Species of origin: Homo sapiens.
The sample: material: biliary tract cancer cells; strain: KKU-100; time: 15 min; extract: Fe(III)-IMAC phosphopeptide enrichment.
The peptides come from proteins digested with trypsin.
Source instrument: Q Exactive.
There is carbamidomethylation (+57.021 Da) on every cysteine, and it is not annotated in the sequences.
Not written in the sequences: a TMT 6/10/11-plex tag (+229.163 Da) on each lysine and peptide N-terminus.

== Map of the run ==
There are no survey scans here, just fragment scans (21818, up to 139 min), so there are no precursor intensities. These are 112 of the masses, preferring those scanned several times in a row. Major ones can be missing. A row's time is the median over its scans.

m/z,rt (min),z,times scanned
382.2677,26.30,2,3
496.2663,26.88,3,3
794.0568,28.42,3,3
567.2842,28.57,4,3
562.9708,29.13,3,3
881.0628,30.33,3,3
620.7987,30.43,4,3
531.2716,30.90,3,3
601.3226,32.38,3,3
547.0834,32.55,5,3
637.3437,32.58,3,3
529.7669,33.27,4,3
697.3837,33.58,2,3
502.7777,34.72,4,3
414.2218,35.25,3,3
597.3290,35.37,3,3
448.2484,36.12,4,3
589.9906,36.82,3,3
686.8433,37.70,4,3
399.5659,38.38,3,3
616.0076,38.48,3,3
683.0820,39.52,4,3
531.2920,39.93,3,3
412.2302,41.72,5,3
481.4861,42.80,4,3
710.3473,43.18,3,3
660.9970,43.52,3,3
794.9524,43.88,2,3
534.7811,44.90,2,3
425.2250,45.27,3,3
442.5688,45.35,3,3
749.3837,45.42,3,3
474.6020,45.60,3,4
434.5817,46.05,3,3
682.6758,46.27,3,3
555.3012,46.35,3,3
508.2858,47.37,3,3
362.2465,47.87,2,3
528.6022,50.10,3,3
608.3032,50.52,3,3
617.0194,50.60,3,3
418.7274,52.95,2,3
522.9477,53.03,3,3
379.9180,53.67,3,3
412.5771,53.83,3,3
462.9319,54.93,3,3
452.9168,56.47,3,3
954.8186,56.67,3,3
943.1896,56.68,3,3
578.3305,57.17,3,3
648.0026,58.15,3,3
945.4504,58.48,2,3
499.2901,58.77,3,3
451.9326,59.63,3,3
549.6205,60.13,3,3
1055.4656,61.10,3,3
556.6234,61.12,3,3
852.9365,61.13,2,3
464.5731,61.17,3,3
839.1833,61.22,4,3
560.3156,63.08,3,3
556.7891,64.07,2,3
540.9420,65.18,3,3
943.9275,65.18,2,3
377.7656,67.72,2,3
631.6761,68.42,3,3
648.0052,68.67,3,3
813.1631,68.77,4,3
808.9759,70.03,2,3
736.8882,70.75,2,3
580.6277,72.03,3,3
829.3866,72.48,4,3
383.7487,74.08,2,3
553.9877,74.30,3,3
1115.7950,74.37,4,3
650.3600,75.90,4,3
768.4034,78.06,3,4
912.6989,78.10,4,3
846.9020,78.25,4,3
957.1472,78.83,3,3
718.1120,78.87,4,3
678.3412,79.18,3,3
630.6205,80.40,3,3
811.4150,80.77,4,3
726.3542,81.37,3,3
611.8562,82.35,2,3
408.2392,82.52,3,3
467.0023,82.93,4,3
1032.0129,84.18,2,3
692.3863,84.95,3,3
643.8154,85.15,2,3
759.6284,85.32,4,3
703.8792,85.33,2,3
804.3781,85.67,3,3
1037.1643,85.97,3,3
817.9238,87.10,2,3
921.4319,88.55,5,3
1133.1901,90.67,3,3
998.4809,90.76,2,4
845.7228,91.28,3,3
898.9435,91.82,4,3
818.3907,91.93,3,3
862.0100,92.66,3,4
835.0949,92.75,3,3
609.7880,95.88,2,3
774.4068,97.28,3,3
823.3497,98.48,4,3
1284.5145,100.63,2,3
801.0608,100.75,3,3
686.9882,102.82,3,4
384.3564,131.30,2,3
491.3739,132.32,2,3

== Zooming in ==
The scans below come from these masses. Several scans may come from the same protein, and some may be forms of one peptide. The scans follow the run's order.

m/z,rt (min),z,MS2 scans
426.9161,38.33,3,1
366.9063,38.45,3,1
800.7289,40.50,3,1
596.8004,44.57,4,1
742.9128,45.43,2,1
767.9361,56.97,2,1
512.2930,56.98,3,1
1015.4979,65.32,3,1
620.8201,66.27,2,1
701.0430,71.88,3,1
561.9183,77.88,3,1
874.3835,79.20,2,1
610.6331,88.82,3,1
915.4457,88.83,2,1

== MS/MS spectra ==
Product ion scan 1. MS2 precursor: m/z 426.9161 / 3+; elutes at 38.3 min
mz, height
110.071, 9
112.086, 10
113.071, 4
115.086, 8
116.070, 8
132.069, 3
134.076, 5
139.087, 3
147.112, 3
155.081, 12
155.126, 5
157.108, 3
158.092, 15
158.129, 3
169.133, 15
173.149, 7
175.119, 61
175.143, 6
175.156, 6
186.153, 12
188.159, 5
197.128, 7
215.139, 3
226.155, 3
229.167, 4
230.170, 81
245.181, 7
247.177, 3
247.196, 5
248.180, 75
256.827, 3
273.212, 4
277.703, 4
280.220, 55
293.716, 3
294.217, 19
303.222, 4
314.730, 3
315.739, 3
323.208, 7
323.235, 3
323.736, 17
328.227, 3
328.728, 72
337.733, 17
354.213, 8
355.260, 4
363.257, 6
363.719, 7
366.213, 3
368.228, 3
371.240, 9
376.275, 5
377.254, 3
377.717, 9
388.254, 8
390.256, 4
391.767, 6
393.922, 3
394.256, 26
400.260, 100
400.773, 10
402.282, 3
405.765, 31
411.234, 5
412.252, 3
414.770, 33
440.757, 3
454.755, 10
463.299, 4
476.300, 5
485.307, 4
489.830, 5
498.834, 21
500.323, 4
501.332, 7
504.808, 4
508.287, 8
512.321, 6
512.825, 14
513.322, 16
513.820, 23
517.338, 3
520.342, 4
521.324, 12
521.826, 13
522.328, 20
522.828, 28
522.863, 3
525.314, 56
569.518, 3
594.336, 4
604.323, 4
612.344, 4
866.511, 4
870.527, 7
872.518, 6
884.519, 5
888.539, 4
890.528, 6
Best candidate: KS[Phospho]PGPVR
Assignment confidence: very high, 99%
From: Protein TANC1 (TANC1, Q9C0D5)
Fragment matches:
immonium R-NH3	112.086
y1-H2O	157.108
y1-NH3	158.092
y1	175.119
intact tag	230.170
b1^2	294.217
b2-H3PO4^2	328.728
y3-NH3	354.213
y3	371.240
b3-H3PO4^2	377.254
b2^2	377.717
parent-H3PO4^3	394.256
b4-H3PO4^2	405.765
y4-NH3	411.234
b4^2	454.755
y5-NH3	508.287
y5	525.314
y6-H3PO4	594.336

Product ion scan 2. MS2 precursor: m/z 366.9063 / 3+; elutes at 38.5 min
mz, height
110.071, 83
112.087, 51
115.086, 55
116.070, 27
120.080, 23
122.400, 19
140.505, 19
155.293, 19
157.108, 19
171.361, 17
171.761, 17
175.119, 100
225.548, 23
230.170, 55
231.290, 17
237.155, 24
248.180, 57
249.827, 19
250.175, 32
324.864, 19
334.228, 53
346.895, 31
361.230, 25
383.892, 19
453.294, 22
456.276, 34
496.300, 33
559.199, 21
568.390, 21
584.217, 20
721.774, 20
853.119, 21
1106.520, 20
Best candidate: unidentified

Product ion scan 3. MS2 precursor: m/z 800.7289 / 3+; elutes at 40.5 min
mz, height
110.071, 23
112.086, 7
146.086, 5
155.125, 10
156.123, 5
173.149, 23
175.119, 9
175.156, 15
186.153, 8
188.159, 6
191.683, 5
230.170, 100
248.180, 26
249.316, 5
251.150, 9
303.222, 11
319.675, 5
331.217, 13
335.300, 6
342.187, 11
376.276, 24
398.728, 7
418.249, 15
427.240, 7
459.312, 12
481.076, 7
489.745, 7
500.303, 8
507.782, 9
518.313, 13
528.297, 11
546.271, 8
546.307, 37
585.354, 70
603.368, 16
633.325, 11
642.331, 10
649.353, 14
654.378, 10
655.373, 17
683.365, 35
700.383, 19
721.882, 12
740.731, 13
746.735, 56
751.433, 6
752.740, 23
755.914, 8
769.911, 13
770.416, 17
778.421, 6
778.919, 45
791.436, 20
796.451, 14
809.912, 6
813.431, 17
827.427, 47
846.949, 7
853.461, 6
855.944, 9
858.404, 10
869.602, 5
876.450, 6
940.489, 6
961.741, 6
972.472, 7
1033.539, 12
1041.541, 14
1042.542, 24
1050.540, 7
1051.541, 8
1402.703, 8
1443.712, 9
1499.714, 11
Best candidate: TSQHLGSGQSAVRN[Deamidated]GS[Phospho]M[Oxidation]K
Assignment confidence: high, 90%
From: Protein TANC1 (TANC1, Q9C0D5)
Fragment matches:
immonium H	110.071
immonium R-NH3	112.086
intact tag	230.170
a1	303.222
b1	331.217
b4^2	342.187
y1	376.276
b5^2	398.728
b2	418.249
b6^2	427.240
y2-CH4SO	459.312
a3	518.313
b3-H2O	528.297
b3	546.307
b11-H2O^2	633.325
b11^2	642.331
y4-H3PO4	649.353
a4	655.373
b4	683.365
b13^2	769.911
b13^2 13C	770.416
b5	796.451
b14^2	827.427
b6	853.461
b15^2	855.944
b7	940.489

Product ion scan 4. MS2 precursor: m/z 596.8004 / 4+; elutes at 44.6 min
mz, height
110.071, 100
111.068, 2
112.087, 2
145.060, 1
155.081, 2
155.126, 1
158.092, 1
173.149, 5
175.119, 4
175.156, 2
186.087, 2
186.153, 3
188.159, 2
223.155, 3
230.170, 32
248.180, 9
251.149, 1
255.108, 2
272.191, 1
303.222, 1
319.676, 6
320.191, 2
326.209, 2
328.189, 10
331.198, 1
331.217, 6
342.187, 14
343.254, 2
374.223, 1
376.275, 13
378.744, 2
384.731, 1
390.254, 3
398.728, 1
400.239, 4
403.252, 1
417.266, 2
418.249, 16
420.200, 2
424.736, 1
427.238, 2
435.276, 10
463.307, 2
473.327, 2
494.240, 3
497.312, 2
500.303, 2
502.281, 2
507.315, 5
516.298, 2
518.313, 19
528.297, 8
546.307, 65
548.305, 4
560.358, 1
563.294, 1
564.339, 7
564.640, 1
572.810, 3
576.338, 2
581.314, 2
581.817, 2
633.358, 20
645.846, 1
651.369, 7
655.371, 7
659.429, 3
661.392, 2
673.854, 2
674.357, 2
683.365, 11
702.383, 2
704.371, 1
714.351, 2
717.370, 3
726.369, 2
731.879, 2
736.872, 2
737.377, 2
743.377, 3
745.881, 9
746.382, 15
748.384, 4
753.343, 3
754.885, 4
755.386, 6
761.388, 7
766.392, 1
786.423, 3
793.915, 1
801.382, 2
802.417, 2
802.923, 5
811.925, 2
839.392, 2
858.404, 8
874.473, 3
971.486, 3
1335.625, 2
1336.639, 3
Against scan 3, this peptide measures about 15.99 Da lighter. Shared peaks include scan 3's b1, b2, b3, b4, b4^2, b5^2, b6^2 and y1.
Best candidate: TSQHLGSGQS[Phospho]AVRN[Deamidated]GSMK
Assignment confidence: high, 90%
From: Protein TANC1 (TANC1, Q9C0D5)
Fragment matches:
immonium H	110.071
immonium R-NH3	112.087
GS internal	145.060
GQ-CO internal	158.092
GQ internal	186.087
HL-CO internal	223.155
intact tag	230.170
HL internal	251.149
a1	303.222
b1	331.217
b4^2	342.187
y1	376.275
a2	390.254
b5^2	398.728
b2-H2O	400.239
b2	418.249
b6^2	427.238
y7-H2O^2	502.281
y2	507.315
a3	518.313
b3-H2O	528.297
b3	546.307
b9^2	563.294
y3-H2O	576.338
y9-H3PO4^2	581.314
y9-H3PO4^2 13C	581.817
y4-H2O	633.358
y4	651.369
a4	655.371
y11-H3PO4^2	673.854
y11-H3PO4^2 13C	674.357
b4	683.365
y12-H3PO4^2	717.370
y13-H3PO4^2	745.881
y13-H3PO4^2 13C	746.382
y5-H2O	748.384
y5	766.392
b13-NH3^2	801.382
y14-H3PO4^2	802.417
b14-H2O^2	858.404

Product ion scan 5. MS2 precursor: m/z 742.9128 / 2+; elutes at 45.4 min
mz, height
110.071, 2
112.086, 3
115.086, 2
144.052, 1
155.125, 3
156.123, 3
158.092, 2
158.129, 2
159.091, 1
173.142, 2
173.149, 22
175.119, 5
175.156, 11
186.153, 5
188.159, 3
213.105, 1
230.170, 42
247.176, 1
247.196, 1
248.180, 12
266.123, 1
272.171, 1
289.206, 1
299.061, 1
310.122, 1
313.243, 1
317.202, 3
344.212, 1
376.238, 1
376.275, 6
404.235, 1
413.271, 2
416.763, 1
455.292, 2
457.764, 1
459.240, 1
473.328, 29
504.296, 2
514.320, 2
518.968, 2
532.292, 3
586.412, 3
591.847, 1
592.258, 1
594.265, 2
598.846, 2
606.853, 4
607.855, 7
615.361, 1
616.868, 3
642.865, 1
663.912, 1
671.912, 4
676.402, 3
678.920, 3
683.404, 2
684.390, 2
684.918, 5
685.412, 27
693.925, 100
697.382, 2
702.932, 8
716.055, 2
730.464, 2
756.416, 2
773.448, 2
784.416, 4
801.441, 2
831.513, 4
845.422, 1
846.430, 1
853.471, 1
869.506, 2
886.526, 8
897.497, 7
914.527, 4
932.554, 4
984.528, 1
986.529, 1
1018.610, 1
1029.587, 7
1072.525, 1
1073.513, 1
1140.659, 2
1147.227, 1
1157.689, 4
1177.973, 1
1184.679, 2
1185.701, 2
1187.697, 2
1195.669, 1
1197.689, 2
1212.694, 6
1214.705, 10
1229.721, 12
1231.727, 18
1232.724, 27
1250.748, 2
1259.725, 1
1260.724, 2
Best candidate: S[Phospho]RTTGSLPK
Assignment confidence: moderate, 75%
Close rivals: SRT[Phospho]TGSLPK, very low, 25%
Positional isomers that this scan does not fully resolve.
From: Deoxynucleotidyltransferase terminal-interacting protein 2 (DNTTIP2, Q5QJE6)
Fragment matches (best match):
immonium R-NH3	112.086
intact tag	230.170
y1	376.275
b2-H3PO4	455.292
b7-H3PO4^2	457.764
y2	473.328
y3	586.412
parent-H3PO4^2	693.925
y5	730.464
b6-H3PO4	801.441
y6	831.513
b7-H3PO4	914.527
y7	932.554

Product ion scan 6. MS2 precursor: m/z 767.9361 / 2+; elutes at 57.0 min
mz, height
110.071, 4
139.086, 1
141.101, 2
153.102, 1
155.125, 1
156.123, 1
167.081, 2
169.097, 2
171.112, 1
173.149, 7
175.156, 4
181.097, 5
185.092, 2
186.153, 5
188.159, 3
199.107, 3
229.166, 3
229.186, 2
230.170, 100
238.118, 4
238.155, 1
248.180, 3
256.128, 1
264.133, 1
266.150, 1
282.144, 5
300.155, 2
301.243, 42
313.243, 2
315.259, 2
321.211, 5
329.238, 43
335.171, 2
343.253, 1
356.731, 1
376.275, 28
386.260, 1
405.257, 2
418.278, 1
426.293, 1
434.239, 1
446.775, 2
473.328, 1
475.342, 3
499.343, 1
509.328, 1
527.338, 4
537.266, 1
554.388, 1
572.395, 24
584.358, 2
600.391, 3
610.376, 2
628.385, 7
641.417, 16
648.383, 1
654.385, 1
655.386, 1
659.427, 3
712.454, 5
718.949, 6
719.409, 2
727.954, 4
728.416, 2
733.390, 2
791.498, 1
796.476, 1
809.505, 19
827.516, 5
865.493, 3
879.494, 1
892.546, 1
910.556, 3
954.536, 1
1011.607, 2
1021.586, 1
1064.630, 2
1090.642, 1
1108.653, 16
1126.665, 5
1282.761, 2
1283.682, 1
Best candidate: VPTTPAS[Phospho]PVK
Assignment confidence: very high, 99%
From: Protein Jade-1 (JADE1, Q6IE81)
Fragment matches:
PA-CO internal	141.101
PA internal	169.097
PT-CO internal	171.112
PT-H2O internal	181.097
PT internal	199.107
intact tag	230.170
PTT-H2O internal	282.144
PTT internal	300.155
a1	301.243
b1	329.238
y5-H3PO4^2	356.731
y1	376.275
y6-H3PO4^2	405.257
b2	426.293
y2	475.342
a3	499.343
b3-H2O	509.328
b3	527.338
y3-H2O	554.388
y3	572.395
a4	600.391
b4-H2O	610.376
b4	628.385
y4-H3PO4	641.417
y5-H3PO4	712.454
parent-H3PO4^2	718.949
b6	796.476
y6-H3PO4	809.505
b7-H3PO4	865.493
y7-H3PO4	910.556
y8-H3PO4	1011.607
y9-H3PO4	1108.653

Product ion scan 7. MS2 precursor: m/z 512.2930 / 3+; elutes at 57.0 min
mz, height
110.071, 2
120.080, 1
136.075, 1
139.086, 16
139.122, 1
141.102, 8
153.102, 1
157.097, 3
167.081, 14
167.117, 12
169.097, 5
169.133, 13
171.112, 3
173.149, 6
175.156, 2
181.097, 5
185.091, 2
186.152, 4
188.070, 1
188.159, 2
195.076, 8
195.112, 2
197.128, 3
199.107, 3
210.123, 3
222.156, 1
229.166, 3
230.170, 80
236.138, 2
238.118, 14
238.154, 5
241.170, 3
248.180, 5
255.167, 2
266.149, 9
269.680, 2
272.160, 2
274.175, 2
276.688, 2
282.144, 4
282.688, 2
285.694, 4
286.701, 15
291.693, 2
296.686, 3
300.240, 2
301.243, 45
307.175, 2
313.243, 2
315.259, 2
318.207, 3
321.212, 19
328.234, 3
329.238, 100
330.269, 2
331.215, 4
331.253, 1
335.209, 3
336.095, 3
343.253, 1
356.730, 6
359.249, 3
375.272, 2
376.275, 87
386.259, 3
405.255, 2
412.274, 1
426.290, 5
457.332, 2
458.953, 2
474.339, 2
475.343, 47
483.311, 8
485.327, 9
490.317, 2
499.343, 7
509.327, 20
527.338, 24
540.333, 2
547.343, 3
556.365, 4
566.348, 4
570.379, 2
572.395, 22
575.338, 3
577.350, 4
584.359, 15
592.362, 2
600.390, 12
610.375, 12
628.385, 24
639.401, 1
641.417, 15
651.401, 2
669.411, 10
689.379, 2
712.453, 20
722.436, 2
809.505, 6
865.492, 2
The same neutral mass as scan 6, at another charge and at about the same time. Shared peaks include that scan's b1, b2, b3, b4, y1, y2 and y3.
Best candidate: VPTTPAS[Phospho]PVK
Assignment confidence: very high, 99%
From: Protein Jade-1 (JADE1, Q6IE81)
Fragment matches:
PA-CO internal	141.102
PA internal	169.097
PV-CO internal	169.133
PT-CO internal	171.112
PT-H2O internal	181.097
PV internal	197.128
PT internal	199.107
intact tag	230.170
y3^2	286.701
a1	301.243
y4-H3PO4^2	321.212
b1	329.238
PAS[Phospho] internal	336.095
y5-H3PO4^2	356.730
y1-NH3	359.249
y1	376.275
y6-H3PO4^2	405.255
b2	426.290
y2-H2O	457.332
y2	475.343
a3	499.343
b3-H2O	509.327
b3	527.338
y3	572.395
a4	600.390
b4-H2O	610.375
b4	628.385
y4-H3PO4	641.417
y5-H3PO4	712.453
y6-H3PO4	809.505
b7-H3PO4	865.492

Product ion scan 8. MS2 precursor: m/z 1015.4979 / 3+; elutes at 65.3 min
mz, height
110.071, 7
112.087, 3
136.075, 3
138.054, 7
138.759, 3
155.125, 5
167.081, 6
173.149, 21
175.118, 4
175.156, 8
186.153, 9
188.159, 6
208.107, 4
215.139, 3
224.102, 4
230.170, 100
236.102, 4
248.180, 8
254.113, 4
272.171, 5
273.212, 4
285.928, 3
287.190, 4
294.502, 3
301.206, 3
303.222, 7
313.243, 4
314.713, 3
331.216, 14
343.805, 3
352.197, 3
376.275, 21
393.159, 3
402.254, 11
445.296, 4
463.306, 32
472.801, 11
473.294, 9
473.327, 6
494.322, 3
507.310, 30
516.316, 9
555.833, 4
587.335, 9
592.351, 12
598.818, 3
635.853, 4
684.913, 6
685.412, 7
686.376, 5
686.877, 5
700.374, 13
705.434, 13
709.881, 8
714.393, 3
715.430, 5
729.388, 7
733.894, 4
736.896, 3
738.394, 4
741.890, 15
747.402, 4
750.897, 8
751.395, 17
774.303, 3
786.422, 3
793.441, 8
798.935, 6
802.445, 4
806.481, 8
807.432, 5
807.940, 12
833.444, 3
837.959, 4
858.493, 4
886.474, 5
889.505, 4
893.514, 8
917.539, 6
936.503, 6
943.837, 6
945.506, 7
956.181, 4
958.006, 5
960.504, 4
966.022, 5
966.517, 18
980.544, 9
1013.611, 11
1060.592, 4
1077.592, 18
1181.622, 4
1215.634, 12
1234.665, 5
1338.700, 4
Best candidate: TAANKS[Phospho]PCETISS[Phospho]PSSTLESK at M+2
Assignment confidence: high, 85%
Close rivals: TAANKS[Phospho]PCETIS[Phospho]SPSSTLESK at M+2, very low, 15%
Positional isomers that this scan does not fully resolve.
From: Protein TANC1 (TANC1, Q9C0D5)
Fragment matches (best match):
intact tag	230.170
a1	303.222
b1	331.216
y1	376.275
b2	402.254
a3	445.296
y2	463.306
b5^2	472.801
b3	473.294
b6-H3PO4^2	507.310
b7-H3PO4^2	555.833
b4	587.335
y3	592.351
b8-H3PO4^2	635.853
b9-H3PO4^2	700.374
y4	705.434
b10-H3PO4^2	750.897
b10-H3PO4^2 13C	751.395
y5	806.481
b11-H3PO4^2	807.432
b11-H3PO4^2 13C	807.940
y6	893.514
y7	980.544
b6-H3PO4	1013.611
y8	1077.592

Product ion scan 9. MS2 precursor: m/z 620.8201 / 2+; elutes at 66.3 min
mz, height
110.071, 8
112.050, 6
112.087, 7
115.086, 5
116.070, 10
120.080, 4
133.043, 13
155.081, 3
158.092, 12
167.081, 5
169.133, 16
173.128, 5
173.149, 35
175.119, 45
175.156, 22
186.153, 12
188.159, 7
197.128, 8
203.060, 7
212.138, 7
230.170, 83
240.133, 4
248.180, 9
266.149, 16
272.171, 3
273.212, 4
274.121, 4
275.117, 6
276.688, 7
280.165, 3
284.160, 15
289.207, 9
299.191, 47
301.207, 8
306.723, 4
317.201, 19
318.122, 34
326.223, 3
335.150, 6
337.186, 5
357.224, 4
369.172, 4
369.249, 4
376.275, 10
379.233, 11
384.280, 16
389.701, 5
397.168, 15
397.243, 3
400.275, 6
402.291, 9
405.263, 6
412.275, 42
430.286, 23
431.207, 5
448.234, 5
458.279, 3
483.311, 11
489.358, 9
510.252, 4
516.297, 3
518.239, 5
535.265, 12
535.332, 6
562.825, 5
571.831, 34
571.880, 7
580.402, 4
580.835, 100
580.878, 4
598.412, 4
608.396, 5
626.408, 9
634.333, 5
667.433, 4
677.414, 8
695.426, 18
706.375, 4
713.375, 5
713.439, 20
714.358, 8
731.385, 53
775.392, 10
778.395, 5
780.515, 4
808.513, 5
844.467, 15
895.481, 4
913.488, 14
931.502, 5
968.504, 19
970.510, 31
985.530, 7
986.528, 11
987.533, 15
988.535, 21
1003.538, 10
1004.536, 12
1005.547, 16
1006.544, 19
Best candidate: S[Phospho]LPVSICR
Assignment confidence: very high, 99%
From: SAM and SH3 domain-containing protein 1 (SASH1, O94885)
Fragment matches:
immonium R-NH3	112.087
immonium C(cam)	133.043
y1-NH3	158.092
y1	175.119
intact tag	230.170
PVS-H2O internal	266.149
PVS internal	284.160
y2-NH3	318.122
y2	335.150
a1	369.172
b1	397.168
LPVS internal	397.243
b2-H3PO4	412.275
y3-NH3	431.207
y3	448.234
b2	510.252
y4-NH3	518.239
y4	535.265
parent-H3PO4^2	571.831
b4-H3PO4	608.396
y5	634.333
b5-H3PO4	695.426
b4	706.375
y6-H2O	713.375
y6-NH3	714.358
y6	731.385
b5-H2O	775.392
b6-H3PO4	808.513
y7	844.467

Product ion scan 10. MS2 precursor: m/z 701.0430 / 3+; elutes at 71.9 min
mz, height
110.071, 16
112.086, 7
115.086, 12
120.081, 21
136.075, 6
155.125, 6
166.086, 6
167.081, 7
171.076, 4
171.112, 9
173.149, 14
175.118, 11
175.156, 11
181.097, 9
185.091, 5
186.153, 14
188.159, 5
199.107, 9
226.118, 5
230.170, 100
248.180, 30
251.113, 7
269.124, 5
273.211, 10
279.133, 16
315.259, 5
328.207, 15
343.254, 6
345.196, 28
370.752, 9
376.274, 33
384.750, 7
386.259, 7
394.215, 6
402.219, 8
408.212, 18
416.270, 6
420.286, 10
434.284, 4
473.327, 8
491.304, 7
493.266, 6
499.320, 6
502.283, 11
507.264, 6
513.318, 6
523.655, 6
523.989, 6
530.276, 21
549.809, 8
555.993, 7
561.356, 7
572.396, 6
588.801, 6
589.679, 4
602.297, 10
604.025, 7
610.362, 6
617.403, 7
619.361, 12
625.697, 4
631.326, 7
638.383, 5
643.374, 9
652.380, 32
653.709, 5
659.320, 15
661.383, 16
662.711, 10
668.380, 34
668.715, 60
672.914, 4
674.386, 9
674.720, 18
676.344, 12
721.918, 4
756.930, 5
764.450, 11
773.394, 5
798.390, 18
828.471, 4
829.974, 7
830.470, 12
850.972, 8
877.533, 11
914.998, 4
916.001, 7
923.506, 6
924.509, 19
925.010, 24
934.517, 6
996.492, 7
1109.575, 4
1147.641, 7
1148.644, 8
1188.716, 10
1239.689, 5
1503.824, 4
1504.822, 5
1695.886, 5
Best candidate: DGQERPTILKS[Phospho]TAF
Assignment confidence: low, 55%
Close rivals: DGQERPTILKST[Phospho]AF, low, 40%
Positional isomers that this scan does not fully resolve.
From: Organic cation/carnitine transporter 2 (SLC22A5, O76082)
Fragment matches (best match):
immonium R-NH3	112.086
immonium F	120.081
y1	166.086
intact tag	230.170
b1	345.196
b2	402.219
b5^2	408.212
a3	502.283
b7^2	507.264
b3	530.276
a4	631.326
b4	659.320
parent-H3PO4^3	668.380
parent-H3PO4^3 13C	668.715
y10-H3PO4^2	672.914
y5-H3PO4	764.450
b5-NH3	798.390
y13-H3PO4^2	829.974
y13-H3PO4^2 13C	830.470
y6-H3PO4	877.533
b7-NH3	996.492
b8-NH3	1109.575
y9-H3PO4	1188.716
b9	1239.689

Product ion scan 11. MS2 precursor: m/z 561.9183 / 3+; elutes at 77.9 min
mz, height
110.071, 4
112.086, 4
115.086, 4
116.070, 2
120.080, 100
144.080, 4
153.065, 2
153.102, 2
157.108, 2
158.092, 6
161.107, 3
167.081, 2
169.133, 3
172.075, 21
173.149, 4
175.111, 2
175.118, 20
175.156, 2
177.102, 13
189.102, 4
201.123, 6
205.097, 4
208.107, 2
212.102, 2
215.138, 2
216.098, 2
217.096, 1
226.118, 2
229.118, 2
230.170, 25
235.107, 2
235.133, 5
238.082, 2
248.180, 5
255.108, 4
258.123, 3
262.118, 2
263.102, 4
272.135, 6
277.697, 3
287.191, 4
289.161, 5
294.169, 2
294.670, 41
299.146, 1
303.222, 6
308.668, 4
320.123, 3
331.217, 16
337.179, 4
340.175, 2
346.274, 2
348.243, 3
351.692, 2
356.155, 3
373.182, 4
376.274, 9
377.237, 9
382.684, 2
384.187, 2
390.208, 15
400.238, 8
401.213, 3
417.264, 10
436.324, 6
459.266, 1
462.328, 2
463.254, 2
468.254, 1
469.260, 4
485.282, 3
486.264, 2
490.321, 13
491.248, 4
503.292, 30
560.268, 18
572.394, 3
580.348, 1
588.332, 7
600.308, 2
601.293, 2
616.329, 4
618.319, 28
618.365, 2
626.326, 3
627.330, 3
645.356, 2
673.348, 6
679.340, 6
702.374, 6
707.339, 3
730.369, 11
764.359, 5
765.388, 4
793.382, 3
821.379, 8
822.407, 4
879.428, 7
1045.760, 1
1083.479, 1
Best candidate: TCS[Phospho]FGGFDLTNR
Assignment confidence: very high, 99%
From: SAM and SH3 domain-containing protein 1 (SASH1, O94885)
Fragment matches:
immonium R-NH3	112.086
immonium F	120.080
y1-H2O	157.108
y1-NH3	158.092
y1	175.118
FG-CO internal	177.102
DL-CO internal	201.123
FG internal	205.097
LT internal	215.138
TN internal	216.098
DL internal	229.118
intact tag	230.170
FD-CO internal	235.107
FGG internal	262.118
FD internal	263.102
y2-NH3	272.135
y2	289.161
a1	303.222
GFD internal	320.123
b1	331.217
y3-NH3	373.182
y3	390.208
a2	463.254
y4-H2O	485.282
y4-NH3	486.264
b2	491.248
y4	503.292
b3-H3PO4	560.268
y5-H2O	600.308
y5-NH3	601.293
y5	618.319
b4-H3PO4	707.339
b5-H3PO4	764.359
y6	765.388
b6-H3PO4	821.379
y7	822.407
y8	879.428
b8-H3PO4	1083.479

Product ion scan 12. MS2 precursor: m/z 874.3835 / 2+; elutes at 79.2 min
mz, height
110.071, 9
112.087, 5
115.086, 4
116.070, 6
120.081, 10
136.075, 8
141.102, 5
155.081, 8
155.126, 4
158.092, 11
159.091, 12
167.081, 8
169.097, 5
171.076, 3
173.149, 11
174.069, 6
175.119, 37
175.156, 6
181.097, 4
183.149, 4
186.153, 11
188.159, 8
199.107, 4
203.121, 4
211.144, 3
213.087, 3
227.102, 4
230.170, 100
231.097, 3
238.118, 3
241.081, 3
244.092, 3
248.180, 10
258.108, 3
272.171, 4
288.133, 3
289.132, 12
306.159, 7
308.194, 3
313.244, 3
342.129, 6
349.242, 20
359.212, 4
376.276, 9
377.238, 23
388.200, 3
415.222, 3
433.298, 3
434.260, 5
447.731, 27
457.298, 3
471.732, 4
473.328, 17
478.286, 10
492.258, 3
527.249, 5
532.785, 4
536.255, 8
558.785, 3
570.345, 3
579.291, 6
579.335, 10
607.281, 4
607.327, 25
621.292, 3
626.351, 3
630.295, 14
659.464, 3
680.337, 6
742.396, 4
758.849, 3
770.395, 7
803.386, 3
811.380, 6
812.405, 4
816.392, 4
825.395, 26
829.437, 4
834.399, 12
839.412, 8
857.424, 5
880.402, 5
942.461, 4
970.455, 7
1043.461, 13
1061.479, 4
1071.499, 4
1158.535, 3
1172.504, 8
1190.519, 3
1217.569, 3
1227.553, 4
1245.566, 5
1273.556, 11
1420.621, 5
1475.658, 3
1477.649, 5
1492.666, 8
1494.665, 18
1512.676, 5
Best candidate: FTEYS[Phospho]MTSSVMR
Assignment confidence: very high, 98%
From: Protein LTV1 homolog (LTV1, Q96GA3)
Fragment matches:
immonium R-NH3	112.087
immonium F	120.081
immonium Y	136.075
y1-NH3	158.092
y1	175.119
intact tag	230.170
y2-NH3	289.132
y2	306.159
a1	349.242
b1	377.238
y3-NH3	388.200
b2	478.286
y4	492.258
y5	579.291
a3	579.335
b3	607.327
y6	680.337
a4	742.396
b4	770.395
y7	811.380
parent-H3PO4^2	825.395
b5-H3PO4	839.412
y8-H3PO4	880.402
b6-H3PO4	970.455
y9-H3PO4	1043.461
b7-H3PO4	1071.499
b8-H3PO4	1158.535
y10-H3PO4	1172.504
b9-H3PO4	1245.566
y11-H3PO4	1273.556

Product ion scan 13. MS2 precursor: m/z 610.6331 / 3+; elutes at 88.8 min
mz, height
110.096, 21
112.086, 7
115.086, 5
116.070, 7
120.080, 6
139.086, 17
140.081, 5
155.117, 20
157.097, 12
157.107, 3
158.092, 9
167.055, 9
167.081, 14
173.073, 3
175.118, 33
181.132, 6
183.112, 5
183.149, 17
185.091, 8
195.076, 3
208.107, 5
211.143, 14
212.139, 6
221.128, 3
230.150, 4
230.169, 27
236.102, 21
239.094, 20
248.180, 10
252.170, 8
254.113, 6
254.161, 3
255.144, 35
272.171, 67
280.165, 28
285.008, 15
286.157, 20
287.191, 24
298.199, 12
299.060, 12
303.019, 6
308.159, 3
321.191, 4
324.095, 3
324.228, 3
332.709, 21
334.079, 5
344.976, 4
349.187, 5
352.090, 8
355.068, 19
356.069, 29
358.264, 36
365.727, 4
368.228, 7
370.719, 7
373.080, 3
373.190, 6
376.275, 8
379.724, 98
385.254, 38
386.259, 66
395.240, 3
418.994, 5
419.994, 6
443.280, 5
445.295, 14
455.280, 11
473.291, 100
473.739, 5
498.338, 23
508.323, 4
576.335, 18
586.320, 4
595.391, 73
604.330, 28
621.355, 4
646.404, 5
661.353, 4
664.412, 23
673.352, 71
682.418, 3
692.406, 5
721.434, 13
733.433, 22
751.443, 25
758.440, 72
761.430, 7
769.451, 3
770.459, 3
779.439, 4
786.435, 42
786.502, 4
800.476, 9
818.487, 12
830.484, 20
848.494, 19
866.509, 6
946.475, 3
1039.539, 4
Best candidate: GVSMS[Phospho]LPSS[Phospho]PLLPR
Assignment confidence: high, 95%
From: Protein TANC1 (TANC1, Q9C0D5)
Fragment matches:
immonium R-NH3	112.086
PS-CO internal	157.097
y1-H2O	157.107
y1-NH3	158.092
PS-H2O internal	167.081
y1	175.118
LP-CO internal	183.149
PS internal	185.091
LP internal	211.143
intact tag	230.169
y2-H2O	254.161
y2-NH3	255.144
y2	272.171
b1	287.191
y5^2	298.199
PLL internal	324.228
y6-H3PO4^2	332.709
PSS[Phospho]-H2O internal	334.079
PSS[Phospho] internal	352.090
a2	358.264
y3-NH3	368.228
y3	385.254
b2	386.259
a3	445.295
b3-H2O	455.280
b3	473.291
y8^2	473.739
y4	498.338
a4	576.335
b4-H2O	586.320
y5	595.391
b4	604.330
y6-H3PO4	664.412
b5-H3PO4	673.352
y7-H3PO4	751.443
b6-H3PO4	786.435
y8-H3PO4	848.494
y8	946.475

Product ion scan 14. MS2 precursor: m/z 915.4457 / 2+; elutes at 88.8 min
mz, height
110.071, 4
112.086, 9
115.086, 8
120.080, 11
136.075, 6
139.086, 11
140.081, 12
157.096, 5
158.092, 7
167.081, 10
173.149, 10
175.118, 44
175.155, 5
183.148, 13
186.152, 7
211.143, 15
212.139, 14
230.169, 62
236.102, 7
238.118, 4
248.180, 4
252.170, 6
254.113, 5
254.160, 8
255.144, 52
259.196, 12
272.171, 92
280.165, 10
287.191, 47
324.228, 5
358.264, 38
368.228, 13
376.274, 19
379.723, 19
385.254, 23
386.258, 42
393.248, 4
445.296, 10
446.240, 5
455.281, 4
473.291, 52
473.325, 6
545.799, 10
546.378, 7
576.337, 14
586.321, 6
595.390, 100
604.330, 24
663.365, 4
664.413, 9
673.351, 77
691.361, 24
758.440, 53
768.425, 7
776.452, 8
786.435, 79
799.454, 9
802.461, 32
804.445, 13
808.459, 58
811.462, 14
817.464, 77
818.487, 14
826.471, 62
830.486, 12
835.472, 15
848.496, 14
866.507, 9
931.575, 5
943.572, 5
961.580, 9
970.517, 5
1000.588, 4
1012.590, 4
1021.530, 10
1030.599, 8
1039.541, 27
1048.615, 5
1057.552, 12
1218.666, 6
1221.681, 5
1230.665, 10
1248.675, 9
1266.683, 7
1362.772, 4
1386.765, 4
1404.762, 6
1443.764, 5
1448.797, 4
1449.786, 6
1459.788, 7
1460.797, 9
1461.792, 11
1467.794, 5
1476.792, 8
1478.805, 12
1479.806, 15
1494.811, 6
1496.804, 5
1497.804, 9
The same neutral mass as scan 13, at another charge and at about the same time. A modification may sit on another residue here, which would move the fragments between the two sites. Shared peaks include scan 13's b1, b2, b3, b4, y1, y2, y3 and y5.
Best candidate: GVSMSLPS[Phospho]S[Phospho]PLLPR
Assignment confidence: moderate, 70%
Close rivals: GVSMS[Phospho]LPSS[Phospho]PLLPR, very low, 30%
Positional isomers that this scan does not fully resolve.
From: Protein TANC1 (TANC1, Q9C0D5)
Fragment matches (best match):
immonium R-NH3	112.086
y1-NH3	158.092
y1	175.118
LP-CO internal	183.148
LP internal	211.143
intact tag	230.169
y2-H2O	254.160
y2-NH3	255.144
a1	259.196
y2	272.171
b1	287.191
PLL internal	324.228
a2	358.264
y3-NH3	368.228
y3	385.254
b2	386.258
a3	445.296
b3-H2O	455.281
b3	473.291
a4	576.337
b4-H2O	586.321
y5	595.390
b4	604.330
a5	663.365
y6-H3PO4	664.413
b5-H2O	673.351
b5	691.361
a6	776.452
b6-H2O	786.435
b6	804.445
b8-H3PO4	970.517

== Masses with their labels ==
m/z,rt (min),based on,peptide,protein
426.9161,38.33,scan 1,KS[Phospho]PGPVR,TANC1
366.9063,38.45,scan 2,unknown,-
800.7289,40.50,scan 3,TSQHLGSGQSAVRN[Deamidated]GS[Phospho]M[Oxidation]K,TANC1
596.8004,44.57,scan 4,TSQHLGSGQS[Phospho]AVRN[Deamidated]GSMK,TANC1
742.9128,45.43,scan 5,S[Phospho]RTTGSLPK (site uncertain),DNTTIP2
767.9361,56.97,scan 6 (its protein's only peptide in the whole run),VPTTPAS[Phospho]PVK,JADE1 (rests on one peptide)
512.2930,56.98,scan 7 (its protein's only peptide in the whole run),VPTTPAS[Phospho]PVK,JADE1 (rests on one peptide)
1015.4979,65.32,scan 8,TAANKS[Phospho]PCETISS[Phospho]PSSTLESK at M+2 (site uncertain),TANC1
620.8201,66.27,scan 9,S[Phospho]LPVSICR,SASH1
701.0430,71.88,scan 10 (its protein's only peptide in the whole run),DGQERPTILKS[Phospho]TAF (site uncertain),SLC22A5 (rests on one peptide)
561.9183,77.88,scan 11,TCS[Phospho]FGGFDLTNR,SASH1
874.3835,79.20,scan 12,FTEYS[Phospho]MTSSVMR,LTV1
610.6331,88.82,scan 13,GVSMS[Phospho]LPSS[Phospho]PLLPR,TANC1
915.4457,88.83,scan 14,GVSMSLPS[Phospho]S[Phospho]PLLPR (site uncertain),TANC1

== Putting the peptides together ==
- Scans 1, 3, 4, 8, 13 and 14: 4 peptides of Protein TANC1 (TANC1, Q9C0D5). These scans cover residues 59-72, 84-90, 202-222 and 1536-1553 of its 1861 residues.
- Scans 9 and 11: 2 peptides of SAM and SH3 domain-containing protein 1 (SASH1, O94885). These scans cover residues 405-416 and 813-820 of its 1247 residues.